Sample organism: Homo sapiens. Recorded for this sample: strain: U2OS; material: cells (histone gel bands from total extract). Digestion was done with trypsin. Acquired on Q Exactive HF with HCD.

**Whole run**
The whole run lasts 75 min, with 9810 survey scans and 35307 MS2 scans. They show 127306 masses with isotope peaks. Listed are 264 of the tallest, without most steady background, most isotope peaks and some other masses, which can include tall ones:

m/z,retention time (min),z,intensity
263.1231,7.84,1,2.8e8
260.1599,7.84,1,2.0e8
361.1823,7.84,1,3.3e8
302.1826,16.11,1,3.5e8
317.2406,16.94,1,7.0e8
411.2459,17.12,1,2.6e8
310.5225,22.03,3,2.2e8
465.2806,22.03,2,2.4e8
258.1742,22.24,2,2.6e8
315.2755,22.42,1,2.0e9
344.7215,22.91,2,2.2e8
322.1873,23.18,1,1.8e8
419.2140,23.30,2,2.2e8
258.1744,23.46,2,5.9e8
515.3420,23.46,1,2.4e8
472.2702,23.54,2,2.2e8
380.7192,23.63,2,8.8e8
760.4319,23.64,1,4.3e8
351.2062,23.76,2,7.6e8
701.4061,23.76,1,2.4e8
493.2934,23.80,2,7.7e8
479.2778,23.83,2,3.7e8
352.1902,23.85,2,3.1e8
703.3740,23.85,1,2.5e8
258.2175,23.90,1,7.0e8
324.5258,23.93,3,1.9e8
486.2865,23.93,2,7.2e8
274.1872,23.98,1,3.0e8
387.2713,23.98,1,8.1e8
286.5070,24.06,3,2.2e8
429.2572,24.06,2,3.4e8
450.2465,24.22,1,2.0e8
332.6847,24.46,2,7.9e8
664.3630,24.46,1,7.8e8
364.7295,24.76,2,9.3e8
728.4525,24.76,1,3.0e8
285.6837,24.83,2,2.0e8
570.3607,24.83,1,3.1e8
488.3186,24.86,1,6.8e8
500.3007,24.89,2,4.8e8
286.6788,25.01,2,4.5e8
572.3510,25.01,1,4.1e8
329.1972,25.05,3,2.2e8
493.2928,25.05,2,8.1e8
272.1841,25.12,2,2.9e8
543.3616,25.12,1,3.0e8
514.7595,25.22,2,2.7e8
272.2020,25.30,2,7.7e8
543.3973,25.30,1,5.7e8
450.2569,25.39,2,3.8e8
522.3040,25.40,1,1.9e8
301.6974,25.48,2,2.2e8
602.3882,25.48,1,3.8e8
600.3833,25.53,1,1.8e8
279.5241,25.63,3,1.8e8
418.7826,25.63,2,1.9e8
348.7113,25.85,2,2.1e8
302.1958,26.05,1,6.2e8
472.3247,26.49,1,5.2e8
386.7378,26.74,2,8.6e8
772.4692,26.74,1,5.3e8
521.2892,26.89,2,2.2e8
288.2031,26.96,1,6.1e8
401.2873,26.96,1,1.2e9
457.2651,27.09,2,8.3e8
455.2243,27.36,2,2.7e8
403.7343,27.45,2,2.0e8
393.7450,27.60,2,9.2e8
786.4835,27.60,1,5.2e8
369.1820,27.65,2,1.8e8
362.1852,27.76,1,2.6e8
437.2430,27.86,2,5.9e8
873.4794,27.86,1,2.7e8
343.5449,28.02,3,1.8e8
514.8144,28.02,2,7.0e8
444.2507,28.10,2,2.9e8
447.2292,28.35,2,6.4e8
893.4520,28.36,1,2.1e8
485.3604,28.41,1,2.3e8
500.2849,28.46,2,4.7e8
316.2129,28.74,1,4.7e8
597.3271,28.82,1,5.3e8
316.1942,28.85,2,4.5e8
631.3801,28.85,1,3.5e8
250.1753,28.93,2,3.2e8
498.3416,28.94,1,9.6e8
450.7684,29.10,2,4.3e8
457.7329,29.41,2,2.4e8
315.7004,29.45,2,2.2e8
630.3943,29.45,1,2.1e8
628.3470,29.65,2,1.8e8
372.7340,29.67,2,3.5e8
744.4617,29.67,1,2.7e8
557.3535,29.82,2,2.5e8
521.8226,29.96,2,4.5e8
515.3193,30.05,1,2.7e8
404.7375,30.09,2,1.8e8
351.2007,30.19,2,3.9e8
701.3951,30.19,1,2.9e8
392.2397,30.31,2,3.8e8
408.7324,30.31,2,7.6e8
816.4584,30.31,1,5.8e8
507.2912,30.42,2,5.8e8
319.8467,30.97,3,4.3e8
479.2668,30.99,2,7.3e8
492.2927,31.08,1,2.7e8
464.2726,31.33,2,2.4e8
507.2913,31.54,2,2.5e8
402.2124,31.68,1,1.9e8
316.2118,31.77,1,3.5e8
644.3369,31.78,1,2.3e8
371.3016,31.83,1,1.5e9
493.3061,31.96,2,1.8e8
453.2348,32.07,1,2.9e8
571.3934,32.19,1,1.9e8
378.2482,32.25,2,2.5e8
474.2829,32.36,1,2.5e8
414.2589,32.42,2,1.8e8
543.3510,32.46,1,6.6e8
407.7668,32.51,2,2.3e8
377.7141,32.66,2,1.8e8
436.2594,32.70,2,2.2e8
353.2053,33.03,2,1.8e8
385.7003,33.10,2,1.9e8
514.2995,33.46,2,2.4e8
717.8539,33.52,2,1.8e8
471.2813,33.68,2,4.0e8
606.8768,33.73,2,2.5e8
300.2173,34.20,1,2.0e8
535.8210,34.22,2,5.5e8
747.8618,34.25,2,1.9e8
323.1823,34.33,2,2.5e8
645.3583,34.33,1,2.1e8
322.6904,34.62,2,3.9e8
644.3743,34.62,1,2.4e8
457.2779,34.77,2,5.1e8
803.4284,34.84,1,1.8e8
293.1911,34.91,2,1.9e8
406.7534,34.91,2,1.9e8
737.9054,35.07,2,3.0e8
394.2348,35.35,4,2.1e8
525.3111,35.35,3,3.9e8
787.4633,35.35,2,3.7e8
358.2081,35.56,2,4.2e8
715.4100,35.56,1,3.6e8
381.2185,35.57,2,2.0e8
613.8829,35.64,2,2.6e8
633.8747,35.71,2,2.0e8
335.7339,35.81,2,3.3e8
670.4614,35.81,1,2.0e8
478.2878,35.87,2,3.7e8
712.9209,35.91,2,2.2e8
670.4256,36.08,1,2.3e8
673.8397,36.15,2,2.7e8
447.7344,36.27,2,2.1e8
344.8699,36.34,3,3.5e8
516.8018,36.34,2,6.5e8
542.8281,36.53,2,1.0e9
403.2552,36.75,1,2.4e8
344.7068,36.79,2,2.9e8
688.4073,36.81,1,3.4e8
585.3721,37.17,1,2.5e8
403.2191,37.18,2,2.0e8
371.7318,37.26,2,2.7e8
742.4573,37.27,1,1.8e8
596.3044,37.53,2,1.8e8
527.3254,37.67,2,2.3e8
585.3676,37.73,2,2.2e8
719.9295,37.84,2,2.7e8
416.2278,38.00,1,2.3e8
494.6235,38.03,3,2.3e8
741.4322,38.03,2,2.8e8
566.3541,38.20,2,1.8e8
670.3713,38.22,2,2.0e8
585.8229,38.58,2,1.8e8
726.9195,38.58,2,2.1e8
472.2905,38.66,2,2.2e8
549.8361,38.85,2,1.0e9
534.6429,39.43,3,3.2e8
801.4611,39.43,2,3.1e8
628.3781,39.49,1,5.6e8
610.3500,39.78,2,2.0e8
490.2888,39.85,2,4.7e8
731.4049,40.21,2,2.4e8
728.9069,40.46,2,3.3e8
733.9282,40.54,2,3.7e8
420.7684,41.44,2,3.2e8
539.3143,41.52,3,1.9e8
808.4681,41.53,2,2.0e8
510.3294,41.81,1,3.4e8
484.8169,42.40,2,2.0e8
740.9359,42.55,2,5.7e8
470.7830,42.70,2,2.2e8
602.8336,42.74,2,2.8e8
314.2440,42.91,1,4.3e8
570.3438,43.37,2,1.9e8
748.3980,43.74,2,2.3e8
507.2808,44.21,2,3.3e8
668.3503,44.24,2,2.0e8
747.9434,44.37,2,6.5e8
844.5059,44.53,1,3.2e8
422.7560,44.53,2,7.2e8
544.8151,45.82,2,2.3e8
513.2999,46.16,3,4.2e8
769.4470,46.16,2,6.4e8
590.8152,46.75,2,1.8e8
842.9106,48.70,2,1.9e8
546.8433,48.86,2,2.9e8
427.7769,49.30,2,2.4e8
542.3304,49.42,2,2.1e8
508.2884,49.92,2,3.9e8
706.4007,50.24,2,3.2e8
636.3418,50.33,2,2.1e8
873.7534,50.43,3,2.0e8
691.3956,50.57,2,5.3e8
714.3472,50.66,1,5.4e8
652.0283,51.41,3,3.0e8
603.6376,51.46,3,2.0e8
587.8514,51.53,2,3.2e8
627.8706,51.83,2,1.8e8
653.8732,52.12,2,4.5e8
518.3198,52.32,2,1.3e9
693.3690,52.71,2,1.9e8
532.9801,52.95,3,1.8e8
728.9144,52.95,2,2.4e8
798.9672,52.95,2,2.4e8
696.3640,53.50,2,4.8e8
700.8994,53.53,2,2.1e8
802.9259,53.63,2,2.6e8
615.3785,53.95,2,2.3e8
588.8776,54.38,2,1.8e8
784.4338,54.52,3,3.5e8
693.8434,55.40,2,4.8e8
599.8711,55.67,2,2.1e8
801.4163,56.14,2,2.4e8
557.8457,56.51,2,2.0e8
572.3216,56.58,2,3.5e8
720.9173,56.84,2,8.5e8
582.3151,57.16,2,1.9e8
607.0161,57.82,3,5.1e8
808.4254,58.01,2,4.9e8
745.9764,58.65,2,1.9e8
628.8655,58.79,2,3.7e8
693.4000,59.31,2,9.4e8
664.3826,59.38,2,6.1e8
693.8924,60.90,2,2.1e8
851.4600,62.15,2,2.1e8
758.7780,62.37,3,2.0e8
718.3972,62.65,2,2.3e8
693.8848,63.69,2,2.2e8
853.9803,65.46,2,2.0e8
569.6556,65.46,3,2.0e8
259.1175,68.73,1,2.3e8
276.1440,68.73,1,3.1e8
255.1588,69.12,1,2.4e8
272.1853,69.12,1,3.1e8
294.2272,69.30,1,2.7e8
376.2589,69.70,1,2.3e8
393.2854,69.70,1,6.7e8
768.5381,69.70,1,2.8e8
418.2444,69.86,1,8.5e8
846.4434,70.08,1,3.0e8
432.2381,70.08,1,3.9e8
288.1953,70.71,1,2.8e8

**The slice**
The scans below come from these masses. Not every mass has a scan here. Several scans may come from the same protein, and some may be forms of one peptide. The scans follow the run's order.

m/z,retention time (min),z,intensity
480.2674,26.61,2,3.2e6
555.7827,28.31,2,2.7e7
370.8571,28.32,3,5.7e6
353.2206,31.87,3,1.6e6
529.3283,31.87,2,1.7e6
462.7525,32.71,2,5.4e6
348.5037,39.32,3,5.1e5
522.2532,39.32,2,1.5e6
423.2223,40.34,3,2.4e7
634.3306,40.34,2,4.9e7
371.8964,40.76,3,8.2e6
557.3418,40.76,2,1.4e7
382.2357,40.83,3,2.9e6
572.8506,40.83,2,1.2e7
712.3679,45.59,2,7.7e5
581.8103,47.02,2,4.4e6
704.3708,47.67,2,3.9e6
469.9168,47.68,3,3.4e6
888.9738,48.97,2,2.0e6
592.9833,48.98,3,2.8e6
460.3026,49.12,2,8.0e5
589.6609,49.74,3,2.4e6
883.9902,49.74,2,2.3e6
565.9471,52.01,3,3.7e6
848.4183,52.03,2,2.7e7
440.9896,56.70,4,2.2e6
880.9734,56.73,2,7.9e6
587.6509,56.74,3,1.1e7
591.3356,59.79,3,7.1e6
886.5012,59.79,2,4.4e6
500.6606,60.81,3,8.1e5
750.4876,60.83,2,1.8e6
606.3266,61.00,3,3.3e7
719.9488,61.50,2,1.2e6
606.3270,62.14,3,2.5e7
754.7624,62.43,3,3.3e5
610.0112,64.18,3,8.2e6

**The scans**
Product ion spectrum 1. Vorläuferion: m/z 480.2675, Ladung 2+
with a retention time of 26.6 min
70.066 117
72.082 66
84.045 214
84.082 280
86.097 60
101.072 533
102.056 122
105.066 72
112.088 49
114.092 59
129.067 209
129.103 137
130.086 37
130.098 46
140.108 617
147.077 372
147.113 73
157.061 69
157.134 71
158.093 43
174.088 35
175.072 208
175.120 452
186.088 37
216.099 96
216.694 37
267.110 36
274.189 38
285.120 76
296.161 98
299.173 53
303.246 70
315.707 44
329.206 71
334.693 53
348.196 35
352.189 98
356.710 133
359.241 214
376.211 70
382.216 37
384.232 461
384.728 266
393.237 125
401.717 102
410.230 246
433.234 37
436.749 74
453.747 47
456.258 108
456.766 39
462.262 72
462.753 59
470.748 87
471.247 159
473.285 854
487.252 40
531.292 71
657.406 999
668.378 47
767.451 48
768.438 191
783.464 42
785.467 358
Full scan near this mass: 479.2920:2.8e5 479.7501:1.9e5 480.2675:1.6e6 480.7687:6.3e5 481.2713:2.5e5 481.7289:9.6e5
Assignment: SSQK[+56.0262]NK[+56.0262]R
Estimated confidence: 0.90
Other candidates: nothing close
Fragment assignments:
* 84.045 = imm Q-NH3
* 101.072 = imm Q
* 112.088 = imm R-NH3
* 147.077 = a2
* 157.061 = b2-H2O
* 158.093 = y1-NH3
* 175.072 = b2
* 175.120 = y1
* 216.099 = SQ internal
* 285.120 = b3-H2O
* 299.173 = K[+56.0262]N internal
* 329.206 = y4 2+
* 359.241 = y2
* 384.728 = y5-NH3 2+
* 393.237 = y5 2+
* 436.749 = y6 2+
* 456.258 = y3-NH3
* 473.285 = y3
* 487.252 = b4
* 657.406 = y4
* 768.438 = y5-NH3
* 785.467 = y5

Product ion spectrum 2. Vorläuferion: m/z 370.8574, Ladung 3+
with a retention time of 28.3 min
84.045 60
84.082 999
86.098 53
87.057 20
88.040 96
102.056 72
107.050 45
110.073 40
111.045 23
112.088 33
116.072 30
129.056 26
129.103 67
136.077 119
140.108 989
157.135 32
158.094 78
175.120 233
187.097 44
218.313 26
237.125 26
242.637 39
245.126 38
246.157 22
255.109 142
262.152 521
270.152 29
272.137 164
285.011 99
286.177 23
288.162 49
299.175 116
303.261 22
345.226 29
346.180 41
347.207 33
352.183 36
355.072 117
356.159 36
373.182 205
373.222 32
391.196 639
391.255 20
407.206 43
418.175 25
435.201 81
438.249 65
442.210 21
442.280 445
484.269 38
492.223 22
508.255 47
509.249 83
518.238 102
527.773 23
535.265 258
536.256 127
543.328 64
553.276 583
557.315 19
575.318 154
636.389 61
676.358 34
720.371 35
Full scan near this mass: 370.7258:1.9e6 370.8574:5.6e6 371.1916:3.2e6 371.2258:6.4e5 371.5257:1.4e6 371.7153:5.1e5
Assignment: DRYTK[+56.0262]ESR
Estimated confidence: 0.90
Other candidates: nothing close
Fragment assignments:
* 84.045 = imm E-H2O
* 88.040 = a1
* 102.056 = imm E
* 112.088 = imm R-NH3
* 136.077 = imm Y
* 158.094 = y1-NH3
* 175.120 = y1
* 187.097 = y3-H2O 2+
* 245.126 = y2-NH3
* 255.109 = b2-NH3
* 262.152 = y2
* 272.137 = b2
* 288.162 = y4 2+
* 373.182 = y3-H2O
* 391.196 = y3
* 407.206 = a3
* 418.175 = b3-NH3
* 435.201 = b3
* 518.238 = b4-H2O
* 575.318 = y4
* 720.371 = b5

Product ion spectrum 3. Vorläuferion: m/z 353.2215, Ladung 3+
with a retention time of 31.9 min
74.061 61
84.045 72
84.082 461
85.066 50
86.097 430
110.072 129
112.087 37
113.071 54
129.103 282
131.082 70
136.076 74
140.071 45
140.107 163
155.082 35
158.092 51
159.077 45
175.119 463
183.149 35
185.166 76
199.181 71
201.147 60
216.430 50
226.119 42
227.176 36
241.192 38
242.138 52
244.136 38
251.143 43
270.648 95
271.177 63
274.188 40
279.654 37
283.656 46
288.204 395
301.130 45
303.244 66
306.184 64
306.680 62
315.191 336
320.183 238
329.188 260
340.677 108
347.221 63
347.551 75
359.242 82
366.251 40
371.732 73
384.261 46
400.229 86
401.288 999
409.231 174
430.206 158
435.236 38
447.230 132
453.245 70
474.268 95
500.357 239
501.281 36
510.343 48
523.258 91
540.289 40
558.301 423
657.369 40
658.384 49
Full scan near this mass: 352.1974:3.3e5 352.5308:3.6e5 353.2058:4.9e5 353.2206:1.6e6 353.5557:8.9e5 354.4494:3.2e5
Assignment: GTRDKVLIR
Estimated confidence: 0.99
Other candidates: nothing close
Fragment assignments:
* 74.061 = imm T
* 84.082 = imm K-NH3
* 86.097 = imm L/I
* 112.087 = imm R-NH3
* 131.082 = a2
* 158.092 = b3 2+
* 159.077 = b2
* 175.119 = y1
* 199.181 = LI-CO internal
* 201.147 = y3 2+
* 227.176 = LI internal
* 270.648 = b5-H2O 2+
* 271.177 = y2-NH3
* 279.654 = b5 2+
* 288.204 = y2
* 320.183 = b6-H2O 2+
* 329.188 = b6 2+
* 347.221 = p-H2O 3+
* 384.261 = y3-NH3
* 400.229 = RDK internal
* 401.288 = y3
* 430.206 = b4
* 500.357 = y4
* 501.281 = TRDK internal
* 540.289 = b5-H2O
* 558.301 = b5
* 657.369 = b6

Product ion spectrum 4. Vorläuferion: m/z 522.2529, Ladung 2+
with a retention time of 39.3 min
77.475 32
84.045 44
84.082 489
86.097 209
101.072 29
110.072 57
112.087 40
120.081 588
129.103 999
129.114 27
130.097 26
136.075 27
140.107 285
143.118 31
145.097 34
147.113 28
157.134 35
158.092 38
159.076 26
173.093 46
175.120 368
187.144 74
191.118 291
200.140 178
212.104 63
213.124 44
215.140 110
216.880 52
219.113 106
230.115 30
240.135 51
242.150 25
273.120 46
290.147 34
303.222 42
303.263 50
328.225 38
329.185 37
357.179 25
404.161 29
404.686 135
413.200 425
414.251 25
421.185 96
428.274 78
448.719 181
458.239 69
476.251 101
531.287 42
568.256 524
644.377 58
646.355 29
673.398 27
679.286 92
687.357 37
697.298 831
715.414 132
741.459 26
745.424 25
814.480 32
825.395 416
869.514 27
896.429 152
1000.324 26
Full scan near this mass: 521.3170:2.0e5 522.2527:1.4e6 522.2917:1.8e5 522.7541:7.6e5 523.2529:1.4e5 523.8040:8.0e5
Assignment: FAKEFMDR
Estimated confidence: 0.99
Other candidates: nothing close
Fragment assignments:
* 84.045 = imm E-H2O
* 84.082 = imm K-NH3
* 112.087 = imm R-NH3
* 120.081 = imm F
* 129.114 = imm R
* 158.092 = y1-NH3
* 175.120 = y1
* 191.118 = a2
* 200.140 = AK internal
* 219.113 = b2
* 230.115 = b4-NH3 2+
* 273.120 = y2-NH3
* 290.147 = y2
* 329.185 = AKE internal
* 404.161 = y3-NH3
* 404.686 = y6-NH3 2+
* 413.200 = y6 2+
* 421.185 = y3
* 448.719 = y7 2+
* 458.239 = b4-H2O
* 476.251 = b4
* 568.256 = y4
* 679.286 = y5-H2O
* 697.298 = y5
* 825.395 = y6
* 896.429 = y7

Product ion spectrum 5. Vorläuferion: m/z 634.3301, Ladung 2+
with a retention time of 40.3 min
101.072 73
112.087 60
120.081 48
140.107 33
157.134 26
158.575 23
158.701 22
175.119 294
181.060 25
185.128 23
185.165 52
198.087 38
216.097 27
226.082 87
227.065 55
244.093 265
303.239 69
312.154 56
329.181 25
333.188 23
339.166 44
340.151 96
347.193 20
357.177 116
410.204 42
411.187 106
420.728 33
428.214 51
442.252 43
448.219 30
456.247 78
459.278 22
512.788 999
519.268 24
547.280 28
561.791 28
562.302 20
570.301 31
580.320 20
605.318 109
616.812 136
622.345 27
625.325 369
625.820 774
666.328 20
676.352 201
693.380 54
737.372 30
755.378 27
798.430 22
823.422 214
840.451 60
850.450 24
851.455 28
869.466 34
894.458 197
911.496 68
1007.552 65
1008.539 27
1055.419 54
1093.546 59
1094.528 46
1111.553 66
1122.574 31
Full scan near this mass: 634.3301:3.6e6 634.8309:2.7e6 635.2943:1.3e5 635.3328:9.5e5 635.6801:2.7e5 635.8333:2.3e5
Assignment: QDIAFAYQRR
Estimated confidence: 0.99
Other candidates: nothing close
Fragment assignments:
* 101.072 = a1
* 112.087 = imm R-NH3
* 120.081 = imm F
* 157.134 = IA-CO internal
* 175.119 = y1
* 185.128 = IA internal
* 216.097 = a2
* 226.082 = b2-H2O
* 227.065 = b2-NH3
* 244.093 = b2
* 329.181 = a3
* 339.166 = b3-H2O
* 340.151 = b3-NH3
* 347.193 = y5 2+
* 357.177 = b3
* 410.204 = b4-H2O
* 411.187 = b4-NH3
* 420.728 = y6 2+
* 428.214 = b4
* 442.252 = y3-NH3
* 456.247 = y7 2+
* 459.278 = y3
* 512.788 = y8 2+
* 519.268 = AYQR internal
* 547.280 = b9 2+
* 561.791 = y9-NH3 2+
* 570.301 = y9 2+
* 605.318 = y4-NH3
* 622.345 = y4
* 625.325 = p-H2O 2+
* 625.820 = p-NH3 2+
* 676.352 = y5-NH3
* 693.380 = y5
* 823.422 = y6-NH3
* 840.451 = y6
* 894.458 = y7-NH3
* 1007.552 = y8-NH3
* 1093.546 = b9
* 1122.574 = y9-NH3

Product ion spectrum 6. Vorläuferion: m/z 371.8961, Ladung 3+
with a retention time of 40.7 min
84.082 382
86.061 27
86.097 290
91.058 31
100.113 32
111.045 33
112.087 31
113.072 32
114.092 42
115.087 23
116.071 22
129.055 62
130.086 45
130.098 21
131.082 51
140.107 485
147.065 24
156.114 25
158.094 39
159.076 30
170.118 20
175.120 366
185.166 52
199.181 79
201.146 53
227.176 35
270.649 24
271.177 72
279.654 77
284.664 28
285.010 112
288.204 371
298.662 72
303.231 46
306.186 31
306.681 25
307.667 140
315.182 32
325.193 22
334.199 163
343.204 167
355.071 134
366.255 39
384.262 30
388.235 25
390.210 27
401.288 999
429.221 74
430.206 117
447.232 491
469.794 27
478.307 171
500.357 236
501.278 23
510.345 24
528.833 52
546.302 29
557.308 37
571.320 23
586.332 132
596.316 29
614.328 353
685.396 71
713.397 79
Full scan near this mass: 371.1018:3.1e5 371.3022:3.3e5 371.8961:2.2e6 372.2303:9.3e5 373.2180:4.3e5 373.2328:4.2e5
Against scan 3, the neutral mass is about 56.02 Da heavier. Recurring here: scan 3's b2, b3 2+, b4, y1, y2, y3, y3 2+ and y4. Shifted by that mass, divided by the ion's charge: that scan's b5 to 614.328, b5 2+ to 307.667, b6 to 713.397.
Assignment: GTRDK[+56.0262]VLIR
Estimated confidence: 0.90
Other candidates: nothing close
Fragment assignments:
* 86.097 = imm L/I
* 112.087 = imm R-NH3
* 131.082 = a2
* 158.094 = b3 2+
* 159.076 = b2
* 175.120 = y1
* 199.181 = LI-CO internal
* 201.146 = y3 2+
* 227.176 = LI internal
* 271.177 = y2-NH3
* 288.204 = y2
* 298.662 = b5-H2O 2+
* 307.667 = b5 2+
* 315.182 = b3
* 384.262 = y3-NH3
* 401.288 = y3
* 430.206 = b4
* 469.794 = y7-NH3 2+
* 478.307 = y7 2+
* 500.357 = y4
* 528.833 = y8 2+
* 557.308 = TRDK[+56.0262] internal
* 586.332 = a5
* 596.316 = b5-H2O
* 614.328 = b5
* 685.396 = a6
* 713.397 = b6

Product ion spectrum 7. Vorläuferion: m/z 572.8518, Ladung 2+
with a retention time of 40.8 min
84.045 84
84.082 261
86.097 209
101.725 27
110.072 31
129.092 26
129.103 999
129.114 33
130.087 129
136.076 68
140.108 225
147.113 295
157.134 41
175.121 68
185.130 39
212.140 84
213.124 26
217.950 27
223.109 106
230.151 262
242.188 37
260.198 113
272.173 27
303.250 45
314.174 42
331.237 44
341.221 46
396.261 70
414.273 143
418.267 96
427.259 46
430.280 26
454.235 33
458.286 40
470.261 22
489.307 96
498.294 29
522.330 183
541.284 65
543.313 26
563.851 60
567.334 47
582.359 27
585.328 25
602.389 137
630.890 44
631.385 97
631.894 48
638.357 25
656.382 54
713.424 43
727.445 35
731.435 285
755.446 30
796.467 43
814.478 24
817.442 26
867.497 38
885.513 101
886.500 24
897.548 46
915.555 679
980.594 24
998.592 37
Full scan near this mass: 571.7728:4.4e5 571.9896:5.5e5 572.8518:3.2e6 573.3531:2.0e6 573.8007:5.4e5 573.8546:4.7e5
Assignment: TKK[+56.0262]ELASALK
Estimated confidence: 0.90
Other candidates: nothing close
Fragment assignments:
* 84.045 = imm E-H2O
* 84.082 = imm K-NH3
* 86.097 = imm L/I
* 129.103 = y1-H2O
* 130.087 = y1-NH3
* 147.113 = y1
* 157.134 = LA-CO internal
* 185.130 = LA internal
* 212.140 = b2-H2O
* 213.124 = b2-NH3
* 230.151 = b2
* 242.188 = y2-H2O
* 260.198 = y2
* 314.174 = K[+56.0262]E internal
* 331.237 = y3
* 396.261 = b3-H2O
* 414.273 = b3
* 418.267 = y4
* 427.259 = K[+56.0262]EL internal
* 458.286 = y8 2+
* 489.307 = y5
* 498.294 = K[+56.0262]ELA internal
* 522.330 = y9 2+
* 543.313 = b4
* 563.851 = p-H2O 2+
* 602.389 = y6
* 713.424 = y7-H2O
* 727.445 = b6
* 731.435 = y7
* 796.467 = b7-H2O
* 814.478 = b7
* 867.497 = b8-H2O
* 885.513 = b8
* 897.548 = y8-H2O
* 915.555 = y8
* 980.594 = b9-H2O
* 998.592 = b9

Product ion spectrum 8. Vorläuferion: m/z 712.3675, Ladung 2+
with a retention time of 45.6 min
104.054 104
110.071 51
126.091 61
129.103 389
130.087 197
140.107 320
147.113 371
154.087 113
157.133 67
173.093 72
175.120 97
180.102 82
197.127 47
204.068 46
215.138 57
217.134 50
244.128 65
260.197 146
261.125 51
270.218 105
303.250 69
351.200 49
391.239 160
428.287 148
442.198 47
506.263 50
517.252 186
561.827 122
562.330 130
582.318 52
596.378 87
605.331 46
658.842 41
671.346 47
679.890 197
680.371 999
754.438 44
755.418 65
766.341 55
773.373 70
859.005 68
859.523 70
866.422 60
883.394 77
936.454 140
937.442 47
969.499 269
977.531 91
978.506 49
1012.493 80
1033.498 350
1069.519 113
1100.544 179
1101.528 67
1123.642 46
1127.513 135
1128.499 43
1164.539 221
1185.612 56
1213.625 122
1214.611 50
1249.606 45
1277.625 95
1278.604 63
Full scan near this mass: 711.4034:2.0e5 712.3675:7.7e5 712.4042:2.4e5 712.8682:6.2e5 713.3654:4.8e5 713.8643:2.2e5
Assignment: IM[+15.9949]VSRSEVDMLK
Estimated confidence: 0.99
Other candidates: nothing close
Fragment assignments:
* 104.054 = imm M
* 129.103 = y1-H2O
* 130.087 = y1-NH3
* 147.113 = y1
* 197.127 = b2-CH4SO
* 260.197 = y2
* 261.125 = b2
* 391.239 = y3
* 506.263 = y4
* 517.252 = b9 2+
* 605.331 = y5
* 680.371 = p-CH4SO 2+
* 969.499 = b9-CH4SO
* 1033.498 = b9
* 1100.544 = b10-CH4SO
* 1164.539 = b10
* 1213.625 = b11-CH4SO
* 1277.625 = b11

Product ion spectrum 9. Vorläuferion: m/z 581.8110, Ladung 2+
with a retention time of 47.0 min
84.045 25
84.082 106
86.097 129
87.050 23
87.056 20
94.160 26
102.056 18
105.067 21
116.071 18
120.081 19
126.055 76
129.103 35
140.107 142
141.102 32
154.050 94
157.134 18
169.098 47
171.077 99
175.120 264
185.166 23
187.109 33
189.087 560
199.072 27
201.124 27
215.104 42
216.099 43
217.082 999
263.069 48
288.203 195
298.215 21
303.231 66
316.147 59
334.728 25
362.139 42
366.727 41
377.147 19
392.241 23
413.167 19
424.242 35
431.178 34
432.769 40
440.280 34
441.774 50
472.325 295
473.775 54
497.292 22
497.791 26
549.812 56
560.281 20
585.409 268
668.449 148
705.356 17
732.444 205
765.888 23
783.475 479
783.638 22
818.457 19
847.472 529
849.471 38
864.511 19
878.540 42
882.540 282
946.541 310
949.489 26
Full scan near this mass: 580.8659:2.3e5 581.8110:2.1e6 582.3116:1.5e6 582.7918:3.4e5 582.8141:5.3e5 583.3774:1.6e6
Assignment: SEVDM[+15.9949]LK[+56.0262]IR
Estimated confidence: 0.90
Other candidates: nothing close
Fragment assignments:
* 84.045 = imm E-H2O
* 86.097 = imm L/I
* 102.056 = imm E
* 175.120 = y1
* 187.109 = VD-CO internal
* 189.087 = a2
* 199.072 = b2-H2O
* 215.104 = VD internal
* 217.082 = b2
* 263.069 = DM[+15.9949] internal
* 288.203 = y2
* 298.215 = LK[+56.0262] internal
* 316.147 = b3
* 334.728 = y5-CH4SO 2+
* 362.139 = VDM[+15.9949] internal
* 366.727 = y5 2+
* 392.241 = y6-CH4SO 2+
* 413.167 = b4-H2O
* 424.242 = y6 2+
* 431.178 = b4
* 441.774 = y7-CH4SO 2+
* 472.325 = y3
* 473.775 = y7 2+
* 549.812 = p-CH4SO 2+
* 585.409 = y4
* 668.449 = y5-CH4SO
* 732.444 = y5
* 783.475 = y6-CH4SO
* 847.472 = y6
* 882.540 = y7-CH4SO
* 946.541 = y7

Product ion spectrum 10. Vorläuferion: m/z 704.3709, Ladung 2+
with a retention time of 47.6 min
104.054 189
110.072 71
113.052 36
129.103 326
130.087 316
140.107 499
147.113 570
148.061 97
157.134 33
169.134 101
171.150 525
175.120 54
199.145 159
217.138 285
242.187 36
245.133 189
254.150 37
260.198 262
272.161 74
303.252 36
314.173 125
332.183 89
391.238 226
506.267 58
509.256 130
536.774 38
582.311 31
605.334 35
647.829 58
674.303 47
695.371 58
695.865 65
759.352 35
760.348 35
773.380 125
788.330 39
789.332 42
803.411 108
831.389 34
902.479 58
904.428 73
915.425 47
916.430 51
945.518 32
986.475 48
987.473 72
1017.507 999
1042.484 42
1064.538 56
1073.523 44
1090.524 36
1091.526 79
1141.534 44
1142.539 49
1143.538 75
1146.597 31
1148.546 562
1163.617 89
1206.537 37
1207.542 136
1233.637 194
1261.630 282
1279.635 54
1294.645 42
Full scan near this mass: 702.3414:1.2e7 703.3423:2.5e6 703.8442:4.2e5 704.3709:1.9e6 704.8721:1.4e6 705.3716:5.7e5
Relative to scan 8, this peptide measures about 15.99 Da lighter. Shared peaks include that scan's y1, y2, y3, y4 and y5. Moved by the same mass, divided by the ion's charge: that scan's b2 to 245.133, b9 to 1017.507, b9 2+ to 509.256, b10 to 1148.546, b11 to 1261.630.
Assignment: IMVSRSEVDMLK
Estimated confidence: 0.99
Other candidates: nothing close
Fragment assignments:
* 104.054 = imm M
* 129.103 = y1-H2O
* 130.087 = y1-NH3
* 147.113 = y1
* 217.138 = a2
* 242.187 = y2-H2O
* 245.133 = b2
* 260.198 = y2
* 391.238 = y3
* 506.267 = y4
* 509.256 = b9 2+
* 582.311 = y10 2+
* 605.334 = y5
* 647.829 = y11 2+
* 695.371 = p-H2O 2+
* 695.865 = p-NH3 2+
* 803.411 = b7
* 902.479 = b8
* 1017.507 = b9
* 1064.538 = y9
* 1148.546 = b10
* 1163.617 = y10
* 1233.637 = a11
* 1261.630 = b11
* 1294.645 = y11

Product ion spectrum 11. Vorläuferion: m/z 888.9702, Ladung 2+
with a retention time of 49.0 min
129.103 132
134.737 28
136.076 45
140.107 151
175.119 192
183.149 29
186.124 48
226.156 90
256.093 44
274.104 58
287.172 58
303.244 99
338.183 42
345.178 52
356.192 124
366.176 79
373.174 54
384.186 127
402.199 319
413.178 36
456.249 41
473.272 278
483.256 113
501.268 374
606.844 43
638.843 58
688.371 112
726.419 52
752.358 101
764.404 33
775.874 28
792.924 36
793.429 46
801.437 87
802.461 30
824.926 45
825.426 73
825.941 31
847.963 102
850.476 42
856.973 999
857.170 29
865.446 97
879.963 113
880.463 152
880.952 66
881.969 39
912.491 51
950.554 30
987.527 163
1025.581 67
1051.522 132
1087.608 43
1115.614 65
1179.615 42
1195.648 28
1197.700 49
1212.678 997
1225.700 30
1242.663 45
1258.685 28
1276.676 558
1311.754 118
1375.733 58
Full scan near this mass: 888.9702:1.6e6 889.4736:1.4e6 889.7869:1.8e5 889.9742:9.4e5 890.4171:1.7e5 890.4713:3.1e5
Assignment: KGTDVPKWISIM[+15.9949]TER
Estimated confidence: 0.99
Other candidates: nothing close
Fragment assignments:
* 175.119 = y1
* 186.124 = b2
* 256.093 = GTD-H2O internal
* 274.104 = GTD internal
* 287.172 = b3
* 373.174 = GTDV internal
* 384.186 = b4-H2O
* 402.199 = b4
* 473.272 = a5
* 483.256 = b5-H2O
* 501.268 = b5
* 606.844 = y10-CH4SO 2+
* 638.843 = y10 2+
* 688.371 = y11 2+
* 726.419 = b7
* 752.358 = y6
* 792.924 = b14-H2O 2+
* 793.429 = b14-H2O 2+ isotope
* 824.926 = y14 2+
* 825.426 = y14 2+ isotope
* 856.973 = p-CH4SO 2+
* 865.446 = y7
* 879.963 = p-H2O 2+
* 880.463 = p-NH3 2+
* 912.491 = b8
* 987.527 = y8-CH4SO
* 1025.581 = b9
* 1051.522 = y8
* 1179.615 = y9
* 1197.700 = a11
* 1212.678 = y10-CH4SO
* 1225.700 = b11
* 1258.685 = y10-H2O
* 1276.676 = y10
* 1375.733 = y11

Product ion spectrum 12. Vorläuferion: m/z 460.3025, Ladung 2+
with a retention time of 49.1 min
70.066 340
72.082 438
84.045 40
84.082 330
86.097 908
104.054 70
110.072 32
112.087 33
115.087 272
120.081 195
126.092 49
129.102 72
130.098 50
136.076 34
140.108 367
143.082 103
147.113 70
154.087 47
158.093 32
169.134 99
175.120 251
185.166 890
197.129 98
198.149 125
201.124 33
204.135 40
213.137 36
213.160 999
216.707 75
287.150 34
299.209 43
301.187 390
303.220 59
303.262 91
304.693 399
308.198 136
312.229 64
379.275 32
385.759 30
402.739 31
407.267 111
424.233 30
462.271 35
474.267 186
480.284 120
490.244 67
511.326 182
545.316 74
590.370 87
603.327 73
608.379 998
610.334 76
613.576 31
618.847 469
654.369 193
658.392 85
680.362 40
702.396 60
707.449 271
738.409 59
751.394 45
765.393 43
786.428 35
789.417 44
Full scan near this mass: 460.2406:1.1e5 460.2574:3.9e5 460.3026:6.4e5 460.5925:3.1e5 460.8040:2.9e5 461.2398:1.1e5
Assignment: IVVPPLPGK
Estimated confidence: 0.95
Other candidates: nothing close
Fragment assignments:
* 70.066 = imm P
* 72.082 = imm V
* 84.082 = imm K-NH3
* 86.097 = imm L/I
* 129.102 = y1-H2O
* 147.113 = y1
* 169.134 = VP-CO internal
* 185.166 = a2
* 197.129 = VP internal
* 204.135 = y2
* 213.160 = b2
* 301.187 = y3
* 304.693 = y6 2+
* 308.198 = PPL internal
* 312.229 = b3
* 407.267 = VPPL internal
* 462.271 = PPLPG internal
* 511.326 = y5
* 608.379 = y6
* 707.449 = y7

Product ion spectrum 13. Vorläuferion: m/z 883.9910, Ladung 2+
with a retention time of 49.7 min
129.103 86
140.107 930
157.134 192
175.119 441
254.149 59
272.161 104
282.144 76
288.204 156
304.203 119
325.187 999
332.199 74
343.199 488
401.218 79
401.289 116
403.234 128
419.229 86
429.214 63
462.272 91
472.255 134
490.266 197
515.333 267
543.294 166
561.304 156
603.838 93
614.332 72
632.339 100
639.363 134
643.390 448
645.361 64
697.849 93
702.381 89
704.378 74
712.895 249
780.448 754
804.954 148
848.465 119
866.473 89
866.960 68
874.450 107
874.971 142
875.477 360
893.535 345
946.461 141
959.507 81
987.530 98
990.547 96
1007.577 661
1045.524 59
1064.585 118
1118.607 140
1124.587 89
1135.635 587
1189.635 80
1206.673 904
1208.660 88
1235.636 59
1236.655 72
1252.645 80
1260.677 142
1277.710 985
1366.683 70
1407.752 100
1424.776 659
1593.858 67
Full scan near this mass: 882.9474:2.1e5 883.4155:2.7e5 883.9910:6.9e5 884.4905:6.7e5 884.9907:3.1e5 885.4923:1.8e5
Assignment: ASK[+56.0262]FAAQNLHQNLIR
Estimated confidence: 0.90
Other candidates: nothing close
Fragment assignments:
* 175.119 = y1
* 254.149 = SK[+56.0262]-H2O internal
* 272.161 = SK[+56.0262] internal
* 288.204 = y2
* 304.203 = K[+56.0262]F-CO internal
* 325.187 = b3-H2O
* 332.199 = K[+56.0262]F internal
* 343.199 = b3
* 401.218 = SK[+56.0262]F-H2O internal
* 401.289 = y3
* 403.234 = K[+56.0262]FA internal
* 419.229 = SK[+56.0262]F internal
* 429.214 = b8-NH3 2+
* 462.272 = a4
* 472.255 = b4-H2O
* 490.266 = b4
* 515.333 = y4
* 543.294 = b5-H2O
* 561.304 = b5
* 603.838 = y10 2+
* 614.332 = b6-H2O
* 632.339 = b6
* 639.363 = y11 2+
* 643.390 = y5
* 704.378 = y12-NH3 2+
* 712.895 = y12 2+
* 780.448 = y6
* 804.954 = y13 2+
* 848.465 = y14 2+
* 874.450 = b8
* 875.477 = p-NH3 2+
* 893.535 = y7
* 987.530 = b9
* 990.547 = y8-NH3
* 1007.577 = y8
* 1118.607 = y9-NH3
* 1124.587 = b10
* 1135.635 = y9
* 1189.635 = y10-NH3
* 1206.673 = y10
* 1252.645 = b11
* 1260.677 = y11-NH3
* 1277.710 = y11
* 1366.683 = b12
* 1407.752 = y12-NH3
* 1424.776 = y12

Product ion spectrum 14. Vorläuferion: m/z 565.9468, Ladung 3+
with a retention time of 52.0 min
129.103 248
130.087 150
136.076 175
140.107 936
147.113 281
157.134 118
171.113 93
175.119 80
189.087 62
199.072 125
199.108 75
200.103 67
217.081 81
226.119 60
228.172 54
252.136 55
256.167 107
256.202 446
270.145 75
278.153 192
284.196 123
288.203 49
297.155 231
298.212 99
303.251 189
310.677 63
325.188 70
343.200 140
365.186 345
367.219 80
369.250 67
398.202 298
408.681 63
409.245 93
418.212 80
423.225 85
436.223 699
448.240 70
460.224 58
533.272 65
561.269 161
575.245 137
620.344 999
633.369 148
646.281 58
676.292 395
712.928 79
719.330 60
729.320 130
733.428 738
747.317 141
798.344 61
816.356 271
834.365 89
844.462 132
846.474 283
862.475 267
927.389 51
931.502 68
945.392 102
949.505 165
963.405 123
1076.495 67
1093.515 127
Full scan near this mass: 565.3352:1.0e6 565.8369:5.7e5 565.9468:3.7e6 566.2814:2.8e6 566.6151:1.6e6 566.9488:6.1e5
Assignment: TPAQYDASELK[+56.0262]ASMK
Estimated confidence: 0.85
Other candidates: anything else 0.15
Fragment assignments:
* 129.103 = y1-H2O
* 130.087 = y1-NH3
* 136.076 = imm Y
* 147.113 = y1
* 171.113 = a2
* 189.087 = SE-CO internal
* 199.072 = SE-H2O internal
* 199.108 = b2
* 200.103 = AQ internal
* 217.081 = SE internal
* 228.172 = K[+56.0262]A-CO internal
* 252.136 = b3-H2O
* 256.167 = K[+56.0262]A internal
* 270.145 = b3
* 278.153 = y2
* 297.155 = PAQ internal
* 298.212 = LK[+56.0262] internal
* 310.677 = y5 2+
* 325.188 = K[+56.0262]AS-H2O internal
* 343.200 = K[+56.0262]AS internal
* 365.186 = y3
* 367.219 = y6 2+
* 369.250 = LK[+56.0262]A internal
* 398.202 = b4
* 418.212 = y4-H2O
* 423.225 = y7-NH3 2+
* 436.223 = y4
* 533.272 = a5
* 561.269 = b5
* 575.245 = PAQYD internal
* 620.344 = y5
* 646.281 = PAQYDA internal
* 676.292 = b6
* 729.320 = b7-H2O
* 733.428 = y6
* 816.356 = b8-H2O
* 834.365 = b8
* 844.462 = y7-H2O
* 862.475 = y7
* 931.502 = y8-H2O
* 945.392 = b9-H2O
* 949.505 = y8
* 963.405 = b9
* 1076.495 = b10

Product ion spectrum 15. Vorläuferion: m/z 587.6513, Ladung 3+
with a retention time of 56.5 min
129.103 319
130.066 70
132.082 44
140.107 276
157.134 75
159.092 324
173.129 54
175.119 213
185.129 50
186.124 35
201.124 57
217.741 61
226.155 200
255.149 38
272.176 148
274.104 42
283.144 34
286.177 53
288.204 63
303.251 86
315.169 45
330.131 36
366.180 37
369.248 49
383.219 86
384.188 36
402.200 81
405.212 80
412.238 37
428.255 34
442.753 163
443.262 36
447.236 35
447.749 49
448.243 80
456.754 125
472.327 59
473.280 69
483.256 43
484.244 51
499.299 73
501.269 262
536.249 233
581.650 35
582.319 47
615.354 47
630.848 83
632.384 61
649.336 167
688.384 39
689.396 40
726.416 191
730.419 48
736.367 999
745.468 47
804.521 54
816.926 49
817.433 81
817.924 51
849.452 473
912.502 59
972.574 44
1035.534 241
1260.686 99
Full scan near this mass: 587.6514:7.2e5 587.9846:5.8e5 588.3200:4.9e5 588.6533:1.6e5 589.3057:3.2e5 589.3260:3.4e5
Against scan 11, this peptide measures about 15.99 Da lighter. Recurring here: that scan's b2, b4, b5, b7, b8 and y1. Moved by the same mass, divided by the ion's charge: scan 11's y6 to 736.367, y7 to 849.452, y8 to 1035.534, y10 to 1260.686, y10 2+ to 630.848.
Assignment: KGTDVPKWISIMTER
Estimated confidence: 0.99
Other candidates: nothing close
Fragment assignments:
* 159.092 = imm W
* 173.129 = IS-CO internal
* 175.119 = y1
* 186.124 = b2
* 201.124 = IS internal
* 226.155 = PK internal
* 274.104 = GTD internal
* 384.188 = b4-H2O
* 402.200 = b4
* 405.212 = y3
* 412.238 = PKW internal
* 447.749 = b8-H2O 2+
* 448.243 = b8-NH3 2+
* 456.754 = b8 2+
* 483.256 = b5-H2O
* 484.244 = b5-NH3
* 501.269 = b5
* 536.249 = y4
* 581.650 = p-H2O 3+
* 582.319 = y9 2+
* 630.848 = y10 2+
* 649.336 = y5
* 726.416 = b7
* 736.367 = y6
* 816.926 = y14 2+
* 817.433 = y14 2+ isotope
* 849.452 = y7
* 912.502 = b8
* 1035.534 = y8
* 1260.686 = y10

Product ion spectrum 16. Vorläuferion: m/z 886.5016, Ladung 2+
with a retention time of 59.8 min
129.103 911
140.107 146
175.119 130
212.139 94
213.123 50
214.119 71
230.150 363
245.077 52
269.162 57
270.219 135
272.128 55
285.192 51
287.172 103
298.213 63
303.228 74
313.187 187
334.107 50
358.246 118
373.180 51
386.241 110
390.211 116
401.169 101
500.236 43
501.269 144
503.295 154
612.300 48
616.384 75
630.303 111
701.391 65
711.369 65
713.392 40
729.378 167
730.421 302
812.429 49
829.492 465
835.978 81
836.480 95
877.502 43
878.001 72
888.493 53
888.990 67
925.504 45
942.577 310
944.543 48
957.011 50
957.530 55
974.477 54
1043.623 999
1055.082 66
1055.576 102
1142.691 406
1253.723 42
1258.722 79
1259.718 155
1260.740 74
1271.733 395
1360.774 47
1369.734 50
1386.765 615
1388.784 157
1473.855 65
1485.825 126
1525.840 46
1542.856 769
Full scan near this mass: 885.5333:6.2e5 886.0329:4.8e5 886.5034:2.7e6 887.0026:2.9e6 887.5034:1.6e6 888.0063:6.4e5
Assignment: TKGVDEVTIVNILTNR
Estimated confidence: 0.99
Other candidates: nothing close
Fragment assignments:
* 175.119 = y1
* 212.139 = b2-H2O
* 213.123 = b2-NH3
* 214.119 = VN internal
* 230.150 = b2
* 245.077 = DE internal
* 269.162 = b3-H2O
* 285.192 = KGV internal
* 287.172 = b3
* 358.246 = a4
* 373.180 = y3-NH3
* 386.241 = b4
* 390.211 = y3
* 401.169 = GVDE internal
* 501.269 = b5
* 503.295 = y4
* 612.300 = b6-H2O
* 616.384 = y5
* 711.369 = b7-H2O
* 713.392 = y6-NH3
* 729.378 = b7
* 730.421 = y6
* 829.492 = y7
* 835.978 = y15 2+
* 836.480 = y15 2+ isotope
* 877.502 = p-H2O 2+
* 878.001 = p-H2O 2+ isotope
* 925.504 = b9-H2O
* 942.577 = y8
* 1043.623 = y9
* 1142.691 = y10
* 1253.723 = y11-H2O
* 1271.733 = y11
* 1369.734 = y12-NH3
* 1386.765 = y12
* 1485.825 = y13
* 1542.856 = y14

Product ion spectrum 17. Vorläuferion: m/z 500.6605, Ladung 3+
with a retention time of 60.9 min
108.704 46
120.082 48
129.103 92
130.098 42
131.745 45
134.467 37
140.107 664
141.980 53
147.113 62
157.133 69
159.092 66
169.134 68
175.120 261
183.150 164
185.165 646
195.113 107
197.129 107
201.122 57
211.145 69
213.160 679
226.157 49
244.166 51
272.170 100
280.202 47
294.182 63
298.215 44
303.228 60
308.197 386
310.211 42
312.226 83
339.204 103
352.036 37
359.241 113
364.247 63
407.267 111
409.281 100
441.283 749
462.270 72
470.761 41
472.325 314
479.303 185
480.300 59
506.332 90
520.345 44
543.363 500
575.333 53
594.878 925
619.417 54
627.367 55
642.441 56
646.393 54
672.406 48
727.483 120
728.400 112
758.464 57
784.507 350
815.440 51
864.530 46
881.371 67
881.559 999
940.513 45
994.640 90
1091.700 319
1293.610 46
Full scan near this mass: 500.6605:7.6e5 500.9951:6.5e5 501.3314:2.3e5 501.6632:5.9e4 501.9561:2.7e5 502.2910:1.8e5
Against scan 12, the neutral mass is about 580.37 Da heavier. Recurring here: that scan's b2 and b3. Moved by the same mass, divided by the ion's charge: that scan's y1 to 727.483 (y5 here), y2 to 784.507 (y6 here), y3 to 881.559 (y7 here), y5 to 1091.700 (y9 here), y6 2+ to 594.878 (y10 2+ here).
Assignment: IVVPPLPGK[+56.0262]ALK[+56.0262]R
Estimated confidence: 0.90
Other candidates: nothing close
Fragment assignments:
* 169.134 = VP-CO internal
* 175.120 = y1
* 183.150 = PL-CO internal
* 185.165 = a2
* 195.113 = PP internal
* 197.129 = VP internal
* 211.145 = PL internal
* 213.160 = b2
* 294.182 = VPP internal
* 298.215 = LK[+56.0262] internal
* 308.197 = PPL internal
* 312.226 = b3
* 339.204 = PGK[+56.0262] internal
* 359.241 = y2
* 364.247 = y5 2+
* 407.267 = VPPL internal
* 409.281 = b4
* 441.283 = y7 2+
* 462.270 = PPLPG internal
* 472.325 = y3
* 506.332 = b5
* 543.363 = y4
* 594.878 = y10 2+
* 619.417 = b6
* 646.393 = PPLPGK[+56.0262] internal
* 727.483 = y5
* 784.507 = y6
* 864.530 = y7-NH3
* 881.559 = y7
* 994.640 = y8
* 1091.700 = y9

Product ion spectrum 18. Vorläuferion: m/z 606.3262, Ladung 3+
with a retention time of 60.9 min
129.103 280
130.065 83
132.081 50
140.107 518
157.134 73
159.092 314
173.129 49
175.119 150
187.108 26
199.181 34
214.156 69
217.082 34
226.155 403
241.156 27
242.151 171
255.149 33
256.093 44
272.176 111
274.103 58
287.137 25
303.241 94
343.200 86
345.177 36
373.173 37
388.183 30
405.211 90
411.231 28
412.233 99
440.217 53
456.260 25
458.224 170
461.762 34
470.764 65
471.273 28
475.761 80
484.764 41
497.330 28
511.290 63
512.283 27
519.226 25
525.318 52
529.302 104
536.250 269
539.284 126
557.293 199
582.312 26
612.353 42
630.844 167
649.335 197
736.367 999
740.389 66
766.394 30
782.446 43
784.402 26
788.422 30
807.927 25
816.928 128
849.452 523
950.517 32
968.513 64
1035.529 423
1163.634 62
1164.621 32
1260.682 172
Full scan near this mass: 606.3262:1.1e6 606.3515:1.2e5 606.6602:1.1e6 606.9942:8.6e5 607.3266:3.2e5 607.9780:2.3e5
Compared with scan 15, the neutral mass is about 56.02 Da heavier. The peaks in common include scan 15's y5, y6, y7, y8, y9 2+, y10, y10 2+ and y14 2+. Shifted by that mass: that scan's b2 to 242.151, b4 to 458.224, b5 to 557.293, b7 to 782.446, b8 to 968.513.
Assignment: [+56.0262]-KGTDVPKWISIMTER
Estimated confidence: 0.75
Other candidates: K[+56.0262]GTDVPKWISIMTER 0.15
The site of the modification is ambiguous.
Fragment assignments for the first candidate:
* 157.134 = a1
* 159.092 = imm W
* 175.119 = y1
* 214.156 = a2
* 217.082 = TD internal
* 226.155 = PK internal
* 242.151 = b2
* 256.093 = GTD-H2O internal
* 274.103 = GTD internal
* 287.137 = y2-NH3
* 343.200 = b3
* 373.173 = GTDV internal
* 388.183 = y3-NH3
* 405.211 = y3
* 412.233 = PKW internal
* 440.217 = b4-H2O
* 458.224 = b4
* 475.761 = b8-H2O 2+
* 484.764 = b8 2+
* 519.226 = y4-NH3
* 525.318 = PKWI internal
* 529.302 = a5
* 536.250 = y4
* 539.284 = b5-H2O
* 557.293 = b5
* 582.312 = y9 2+
* 612.353 = PKWIS internal
* 630.844 = y10 2+
* 649.335 = y5
* 736.367 = y6
* 782.446 = b7
* 788.422 = y13 2+
* 807.927 = y14-H2O 2+
* 816.928 = y14 2+
* 849.452 = y7
* 950.517 = b8-H2O
* 968.513 = b8
* 1035.529 = y8
* 1163.634 = y9
* 1260.682 = y10

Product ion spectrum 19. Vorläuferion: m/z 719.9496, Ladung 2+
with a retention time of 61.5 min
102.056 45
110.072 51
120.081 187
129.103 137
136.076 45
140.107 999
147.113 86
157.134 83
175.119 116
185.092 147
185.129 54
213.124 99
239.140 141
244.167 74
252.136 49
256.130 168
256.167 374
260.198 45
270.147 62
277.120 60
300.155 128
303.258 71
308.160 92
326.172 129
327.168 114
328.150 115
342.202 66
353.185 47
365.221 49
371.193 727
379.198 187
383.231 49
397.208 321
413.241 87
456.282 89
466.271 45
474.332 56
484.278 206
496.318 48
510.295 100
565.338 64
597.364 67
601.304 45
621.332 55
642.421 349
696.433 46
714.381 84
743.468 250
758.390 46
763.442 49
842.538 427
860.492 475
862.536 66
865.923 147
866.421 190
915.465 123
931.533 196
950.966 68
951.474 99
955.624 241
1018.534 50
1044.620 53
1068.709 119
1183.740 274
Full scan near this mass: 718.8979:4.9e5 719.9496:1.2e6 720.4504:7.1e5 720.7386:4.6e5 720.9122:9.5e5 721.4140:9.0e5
Assignment: AK[+56.0262]DLIVTPATILK
Estimated confidence: 0.90
Other candidates: nothing close
Fragment assignments:
* 129.103 = y1-H2O
* 147.113 = y1
* 239.140 = b2-NH3
* 252.136 = TPA-H2O internal
* 256.167 = b2
* 260.198 = y2
* 270.147 = TPA internal
* 342.202 = DLI internal
* 353.185 = b3-H2O
* 371.193 = b3
* 383.231 = PATI internal
* 413.241 = K[+56.0262]DL internal
* 456.282 = a4
* 466.271 = b4-H2O
* 474.332 = y4
* 484.278 = b4
* 496.318 = PATIL internal
* 597.364 = b5
* 642.421 = y6
* 696.433 = b6
* 743.468 = y7
* 842.538 = y8
* 955.624 = y9
* 1068.709 = y10
* 1183.740 = y11

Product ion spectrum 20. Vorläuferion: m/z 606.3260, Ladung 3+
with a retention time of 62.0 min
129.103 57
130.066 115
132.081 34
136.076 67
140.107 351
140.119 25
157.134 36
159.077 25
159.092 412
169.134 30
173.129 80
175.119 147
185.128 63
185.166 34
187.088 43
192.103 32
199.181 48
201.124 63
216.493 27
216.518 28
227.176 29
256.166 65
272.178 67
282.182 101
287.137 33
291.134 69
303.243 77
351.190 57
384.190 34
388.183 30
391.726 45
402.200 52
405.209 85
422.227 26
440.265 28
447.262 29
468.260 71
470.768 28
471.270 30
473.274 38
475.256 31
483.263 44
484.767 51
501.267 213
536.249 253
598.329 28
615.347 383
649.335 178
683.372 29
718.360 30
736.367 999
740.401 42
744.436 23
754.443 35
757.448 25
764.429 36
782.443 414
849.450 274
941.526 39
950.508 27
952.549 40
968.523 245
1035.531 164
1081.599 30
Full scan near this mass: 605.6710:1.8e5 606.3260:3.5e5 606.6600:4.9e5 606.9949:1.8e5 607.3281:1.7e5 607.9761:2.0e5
Against scan 15, this peptide measures about 56.02 Da heavier. The peaks in common include that scan's b5, y1, y3, y4, y5, y6, y7 and y8. Shifted by that mass, divided by the ion's charge: that scan's b7 to 782.443, b8 to 968.523, b8 2+ to 484.767.
Assignment: KGTDVPK[+56.0262]WISIMTER
Estimated confidence: 0.90
Other candidates: nothing close
Fragment assignments:
* 159.077 = GT internal
* 159.092 = imm W
* 173.129 = IS-CO internal
* 175.119 = y1
* 201.124 = IS internal
* 282.182 = PK[+56.0262] internal
* 287.137 = y2-NH3
* 384.190 = b4-H2O
* 388.183 = y3-NH3
* 391.726 = b7 2+
* 402.200 = b4
* 405.209 = y3
* 468.260 = PK[+56.0262]W internal
* 473.274 = a5
* 483.263 = b5-H2O
* 484.767 = b8 2+
* 501.267 = b5
* 536.249 = y4
* 649.335 = y5
* 718.360 = y6-H2O
* 736.367 = y6
* 754.443 = a7
* 764.429 = b7-H2O
* 782.443 = b7
* 849.450 = y7
* 950.508 = b8-H2O
* 968.523 = b8
* 1035.531 = y8
* 1081.599 = b9

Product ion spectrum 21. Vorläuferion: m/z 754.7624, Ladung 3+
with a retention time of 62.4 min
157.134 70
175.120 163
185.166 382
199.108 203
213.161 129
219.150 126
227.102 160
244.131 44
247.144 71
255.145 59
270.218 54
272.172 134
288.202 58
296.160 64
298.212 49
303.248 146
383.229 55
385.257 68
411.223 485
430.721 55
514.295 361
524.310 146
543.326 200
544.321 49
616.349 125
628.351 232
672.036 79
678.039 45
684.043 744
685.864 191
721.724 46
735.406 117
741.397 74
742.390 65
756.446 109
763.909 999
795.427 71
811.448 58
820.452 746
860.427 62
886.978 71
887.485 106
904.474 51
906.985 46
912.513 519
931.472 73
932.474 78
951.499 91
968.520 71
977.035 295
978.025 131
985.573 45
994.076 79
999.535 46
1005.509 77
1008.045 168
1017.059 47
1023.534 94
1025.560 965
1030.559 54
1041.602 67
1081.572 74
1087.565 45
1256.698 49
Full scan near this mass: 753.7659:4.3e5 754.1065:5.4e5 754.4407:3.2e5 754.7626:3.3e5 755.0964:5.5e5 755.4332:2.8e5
Assignment: VLPEK[+56.0262]LGVDLDAQTWRIPR
Estimated confidence: 0.90
Other candidates: nothing close
Fragment assignments:
* 175.120 = y1
* 185.166 = a2
* 199.108 = PE-CO internal
* 213.161 = b2
* 227.102 = PE internal
* 255.145 = y2-NH3
* 270.218 = K[+56.0262]L-CO internal
* 272.172 = y2
* 298.212 = K[+56.0262]L internal
* 385.257 = y3
* 411.223 = PEK[+56.0262] internal
* 514.295 = y8 2+
* 524.310 = LPEK[+56.0262] internal
* 628.351 = y10 2+
* 684.043 = y17 3+
* 685.864 = y11 2+
* 735.406 = y12 2+
* 763.909 = y13 2+
* 820.452 = y14 2+
* 912.513 = y15 2+
* 968.520 = y16-NH3 2+
* 977.035 = y16 2+
* 1025.560 = y17 2+

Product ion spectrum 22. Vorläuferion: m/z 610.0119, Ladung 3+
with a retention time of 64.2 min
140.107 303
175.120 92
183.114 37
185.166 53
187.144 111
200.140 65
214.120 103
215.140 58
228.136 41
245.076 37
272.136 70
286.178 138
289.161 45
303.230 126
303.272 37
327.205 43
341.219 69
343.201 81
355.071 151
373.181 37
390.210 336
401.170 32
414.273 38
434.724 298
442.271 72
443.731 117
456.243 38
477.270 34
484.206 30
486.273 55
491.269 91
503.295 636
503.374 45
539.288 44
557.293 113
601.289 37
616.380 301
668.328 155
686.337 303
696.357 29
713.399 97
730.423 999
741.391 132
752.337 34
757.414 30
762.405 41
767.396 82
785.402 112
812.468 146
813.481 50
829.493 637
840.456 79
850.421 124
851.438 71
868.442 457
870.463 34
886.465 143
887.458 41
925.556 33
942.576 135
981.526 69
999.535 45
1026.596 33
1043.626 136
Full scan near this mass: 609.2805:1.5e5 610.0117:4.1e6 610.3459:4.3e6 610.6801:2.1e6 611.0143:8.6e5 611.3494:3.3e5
Relative to scan 16, this peptide measures about 56.03 Da heavier. The peaks in common include that scan's y1, y3, y4, y5, y6, y7, y8 and y9. Moved by the same mass: scan 16's b2 to 286.178, b3 to 343.201, b4 to 442.271, b5 to 557.293, b7 to 785.402.
Assignment: TK[+56.0262]GVDEVTIVNILTNR
Estimated confidence: 0.85
Other candidates: anything else 0.15
Fragment assignments:
* 175.120 = y1
* 187.144 = TI-CO internal
* 200.140 = NI-CO internal
* 214.120 = VN internal
* 215.140 = TI internal
* 228.136 = NI internal
* 245.076 = DE internal
* 272.136 = y2-NH3
* 286.178 = b2
* 289.161 = y2
* 327.205 = IVN internal
* 341.219 = K[+56.0262]GV internal
* 343.201 = b3
* 373.181 = y3-NH3
* 390.210 = y3
* 401.170 = GVDE internal
* 414.273 = a4
* 434.724 = b8-H2O 2+
* 442.271 = b4
* 443.731 = b8 2+
* 486.273 = y4-NH3
* 491.269 = b9-H2O 2+
* 503.295 = y4
* 539.288 = b5-H2O
* 557.293 = b5
* 616.380 = y5
* 668.328 = b6-H2O
* 686.337 = b6
* 713.399 = y6-NH3
* 730.423 = y6
* 757.414 = a7
* 767.396 = b7-H2O
* 785.402 = b7
* 812.468 = y7-NH3
* 829.493 = y7
* 868.442 = b8-H2O
* 886.465 = b8
* 925.556 = y8-NH3
* 942.576 = y8
* 981.526 = b9-H2O
* 999.535 = b9
* 1026.596 = y9-NH3
* 1043.626 = y9

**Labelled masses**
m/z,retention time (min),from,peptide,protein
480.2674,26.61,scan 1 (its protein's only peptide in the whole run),SSQK[+56.0262]NK[+56.0262]R,PCID2 (rests on one peptide)
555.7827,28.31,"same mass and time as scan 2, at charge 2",DRYTK[+56.0262]ESR,SRSF2
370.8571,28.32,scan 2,DRYTK[+56.0262]ESR,SRSF2
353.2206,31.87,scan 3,GTRDKVLIR,ANXA2 (or a close relative)
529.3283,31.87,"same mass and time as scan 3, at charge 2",GTRDKVLIR,ANXA2 (or a close relative)
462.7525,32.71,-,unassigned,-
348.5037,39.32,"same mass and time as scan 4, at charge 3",FAKEFMDR,GART
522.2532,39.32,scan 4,FAKEFMDR,GART
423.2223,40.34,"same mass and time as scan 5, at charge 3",QDIAFAYQRR,ANXA2
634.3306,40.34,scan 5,QDIAFAYQRR,ANXA2
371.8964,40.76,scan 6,GTRDK[+56.0262]VLIR,ANXA2 (or a close relative)
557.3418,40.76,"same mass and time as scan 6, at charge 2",GTRDK[+56.0262]VLIR,ANXA2 (or a close relative)
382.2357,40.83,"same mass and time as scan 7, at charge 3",TKK[+56.0262]ELASALK,ANXA2 (or a close relative)
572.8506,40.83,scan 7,TKK[+56.0262]ELASALK,ANXA2 (or a close relative)
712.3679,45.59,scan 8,IM[+15.9949]VSRSEVDMLK,ANXA2 (or a close relative)
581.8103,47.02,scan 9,SEVDM[+15.9949]LK[+56.0262]IR,ANXA2 (or a close relative)
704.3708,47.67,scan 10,IMVSRSEVDMLK,ANXA2 (or a close relative)
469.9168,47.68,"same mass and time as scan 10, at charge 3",IMVSRSEVDMLK,ANXA2 (or a close relative)
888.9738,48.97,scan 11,KGTDVPKWISIM[+15.9949]TER,ANXA2 (or a close relative)
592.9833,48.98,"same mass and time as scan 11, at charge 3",KGTDVPKWISIM[+15.9949]TER,ANXA2 (or a close relative)
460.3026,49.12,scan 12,IVVPPLPGK,SNX12
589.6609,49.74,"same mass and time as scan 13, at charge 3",ASK[+56.0262]FAAQNLHQNLIR,ILKAP
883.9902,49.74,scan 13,ASK[+56.0262]FAAQNLHQNLIR,ILKAP
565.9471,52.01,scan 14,TPAQYDASELK[+56.0262]ASMK,ANXA2 (or a close relative)
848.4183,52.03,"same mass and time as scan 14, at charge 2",TPAQYDASELK[+56.0262]ASMK,ANXA2 (or a close relative)
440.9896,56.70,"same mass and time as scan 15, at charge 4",KGTDVPKWISIMTER,ANXA2 (or a close relative)
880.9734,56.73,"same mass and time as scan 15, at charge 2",KGTDVPKWISIMTER,ANXA2 (or a close relative)
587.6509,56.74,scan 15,KGTDVPKWISIMTER,ANXA2 (or a close relative)
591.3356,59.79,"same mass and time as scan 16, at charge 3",TKGVDEVTIVNILTNR,ANXA2
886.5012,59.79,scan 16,TKGVDEVTIVNILTNR,ANXA2
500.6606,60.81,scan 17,IVVPPLPGK[+56.0262]ALK[+56.0262]R,SNX12
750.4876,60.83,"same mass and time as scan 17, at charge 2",IVVPPLPGK[+56.0262]ALK[+56.0262]R,SNX12
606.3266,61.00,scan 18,[+56.0262]-KGTDVPKWISIMTER (site uncertain),ANXA2 (or a close relative)
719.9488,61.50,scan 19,AK[+56.0262]DLIVTPATILK,BCAT1
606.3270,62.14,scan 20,KGTDVPK[+56.0262]WISIMTER,ANXA2 (or a close relative)
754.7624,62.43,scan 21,VLPEK[+56.0262]LGVDLDAQTWRIPR,GART
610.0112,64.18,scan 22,TK[+56.0262]GVDEVTIVNILTNR,ANXA2

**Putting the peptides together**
- Scans 3, 5, 6, 7, 8, 9, 10, 11, 14, 15, 16, 18, 20 and 22: 8 peptides of Annexin A2 (ANXA2, P07355). These scans cover residues 48-63, 69-88, 105-119, 206-220 and 282-304 of its 339 residues. 6 of the peptides could also come from a close relative.
- Scans 4 and 21: 2 peptides of Trifunctional purine biosynthetic protein adenosine-3 (GART, P22102). These scans cover residues 109-116 and 693-711 of its 1010 residues.
- Scans 12 and 17: 2 peptides of Sorting nexin-12 (SNX12, Q9UMY4). These scans cover residues 88-100 of its 162 residues.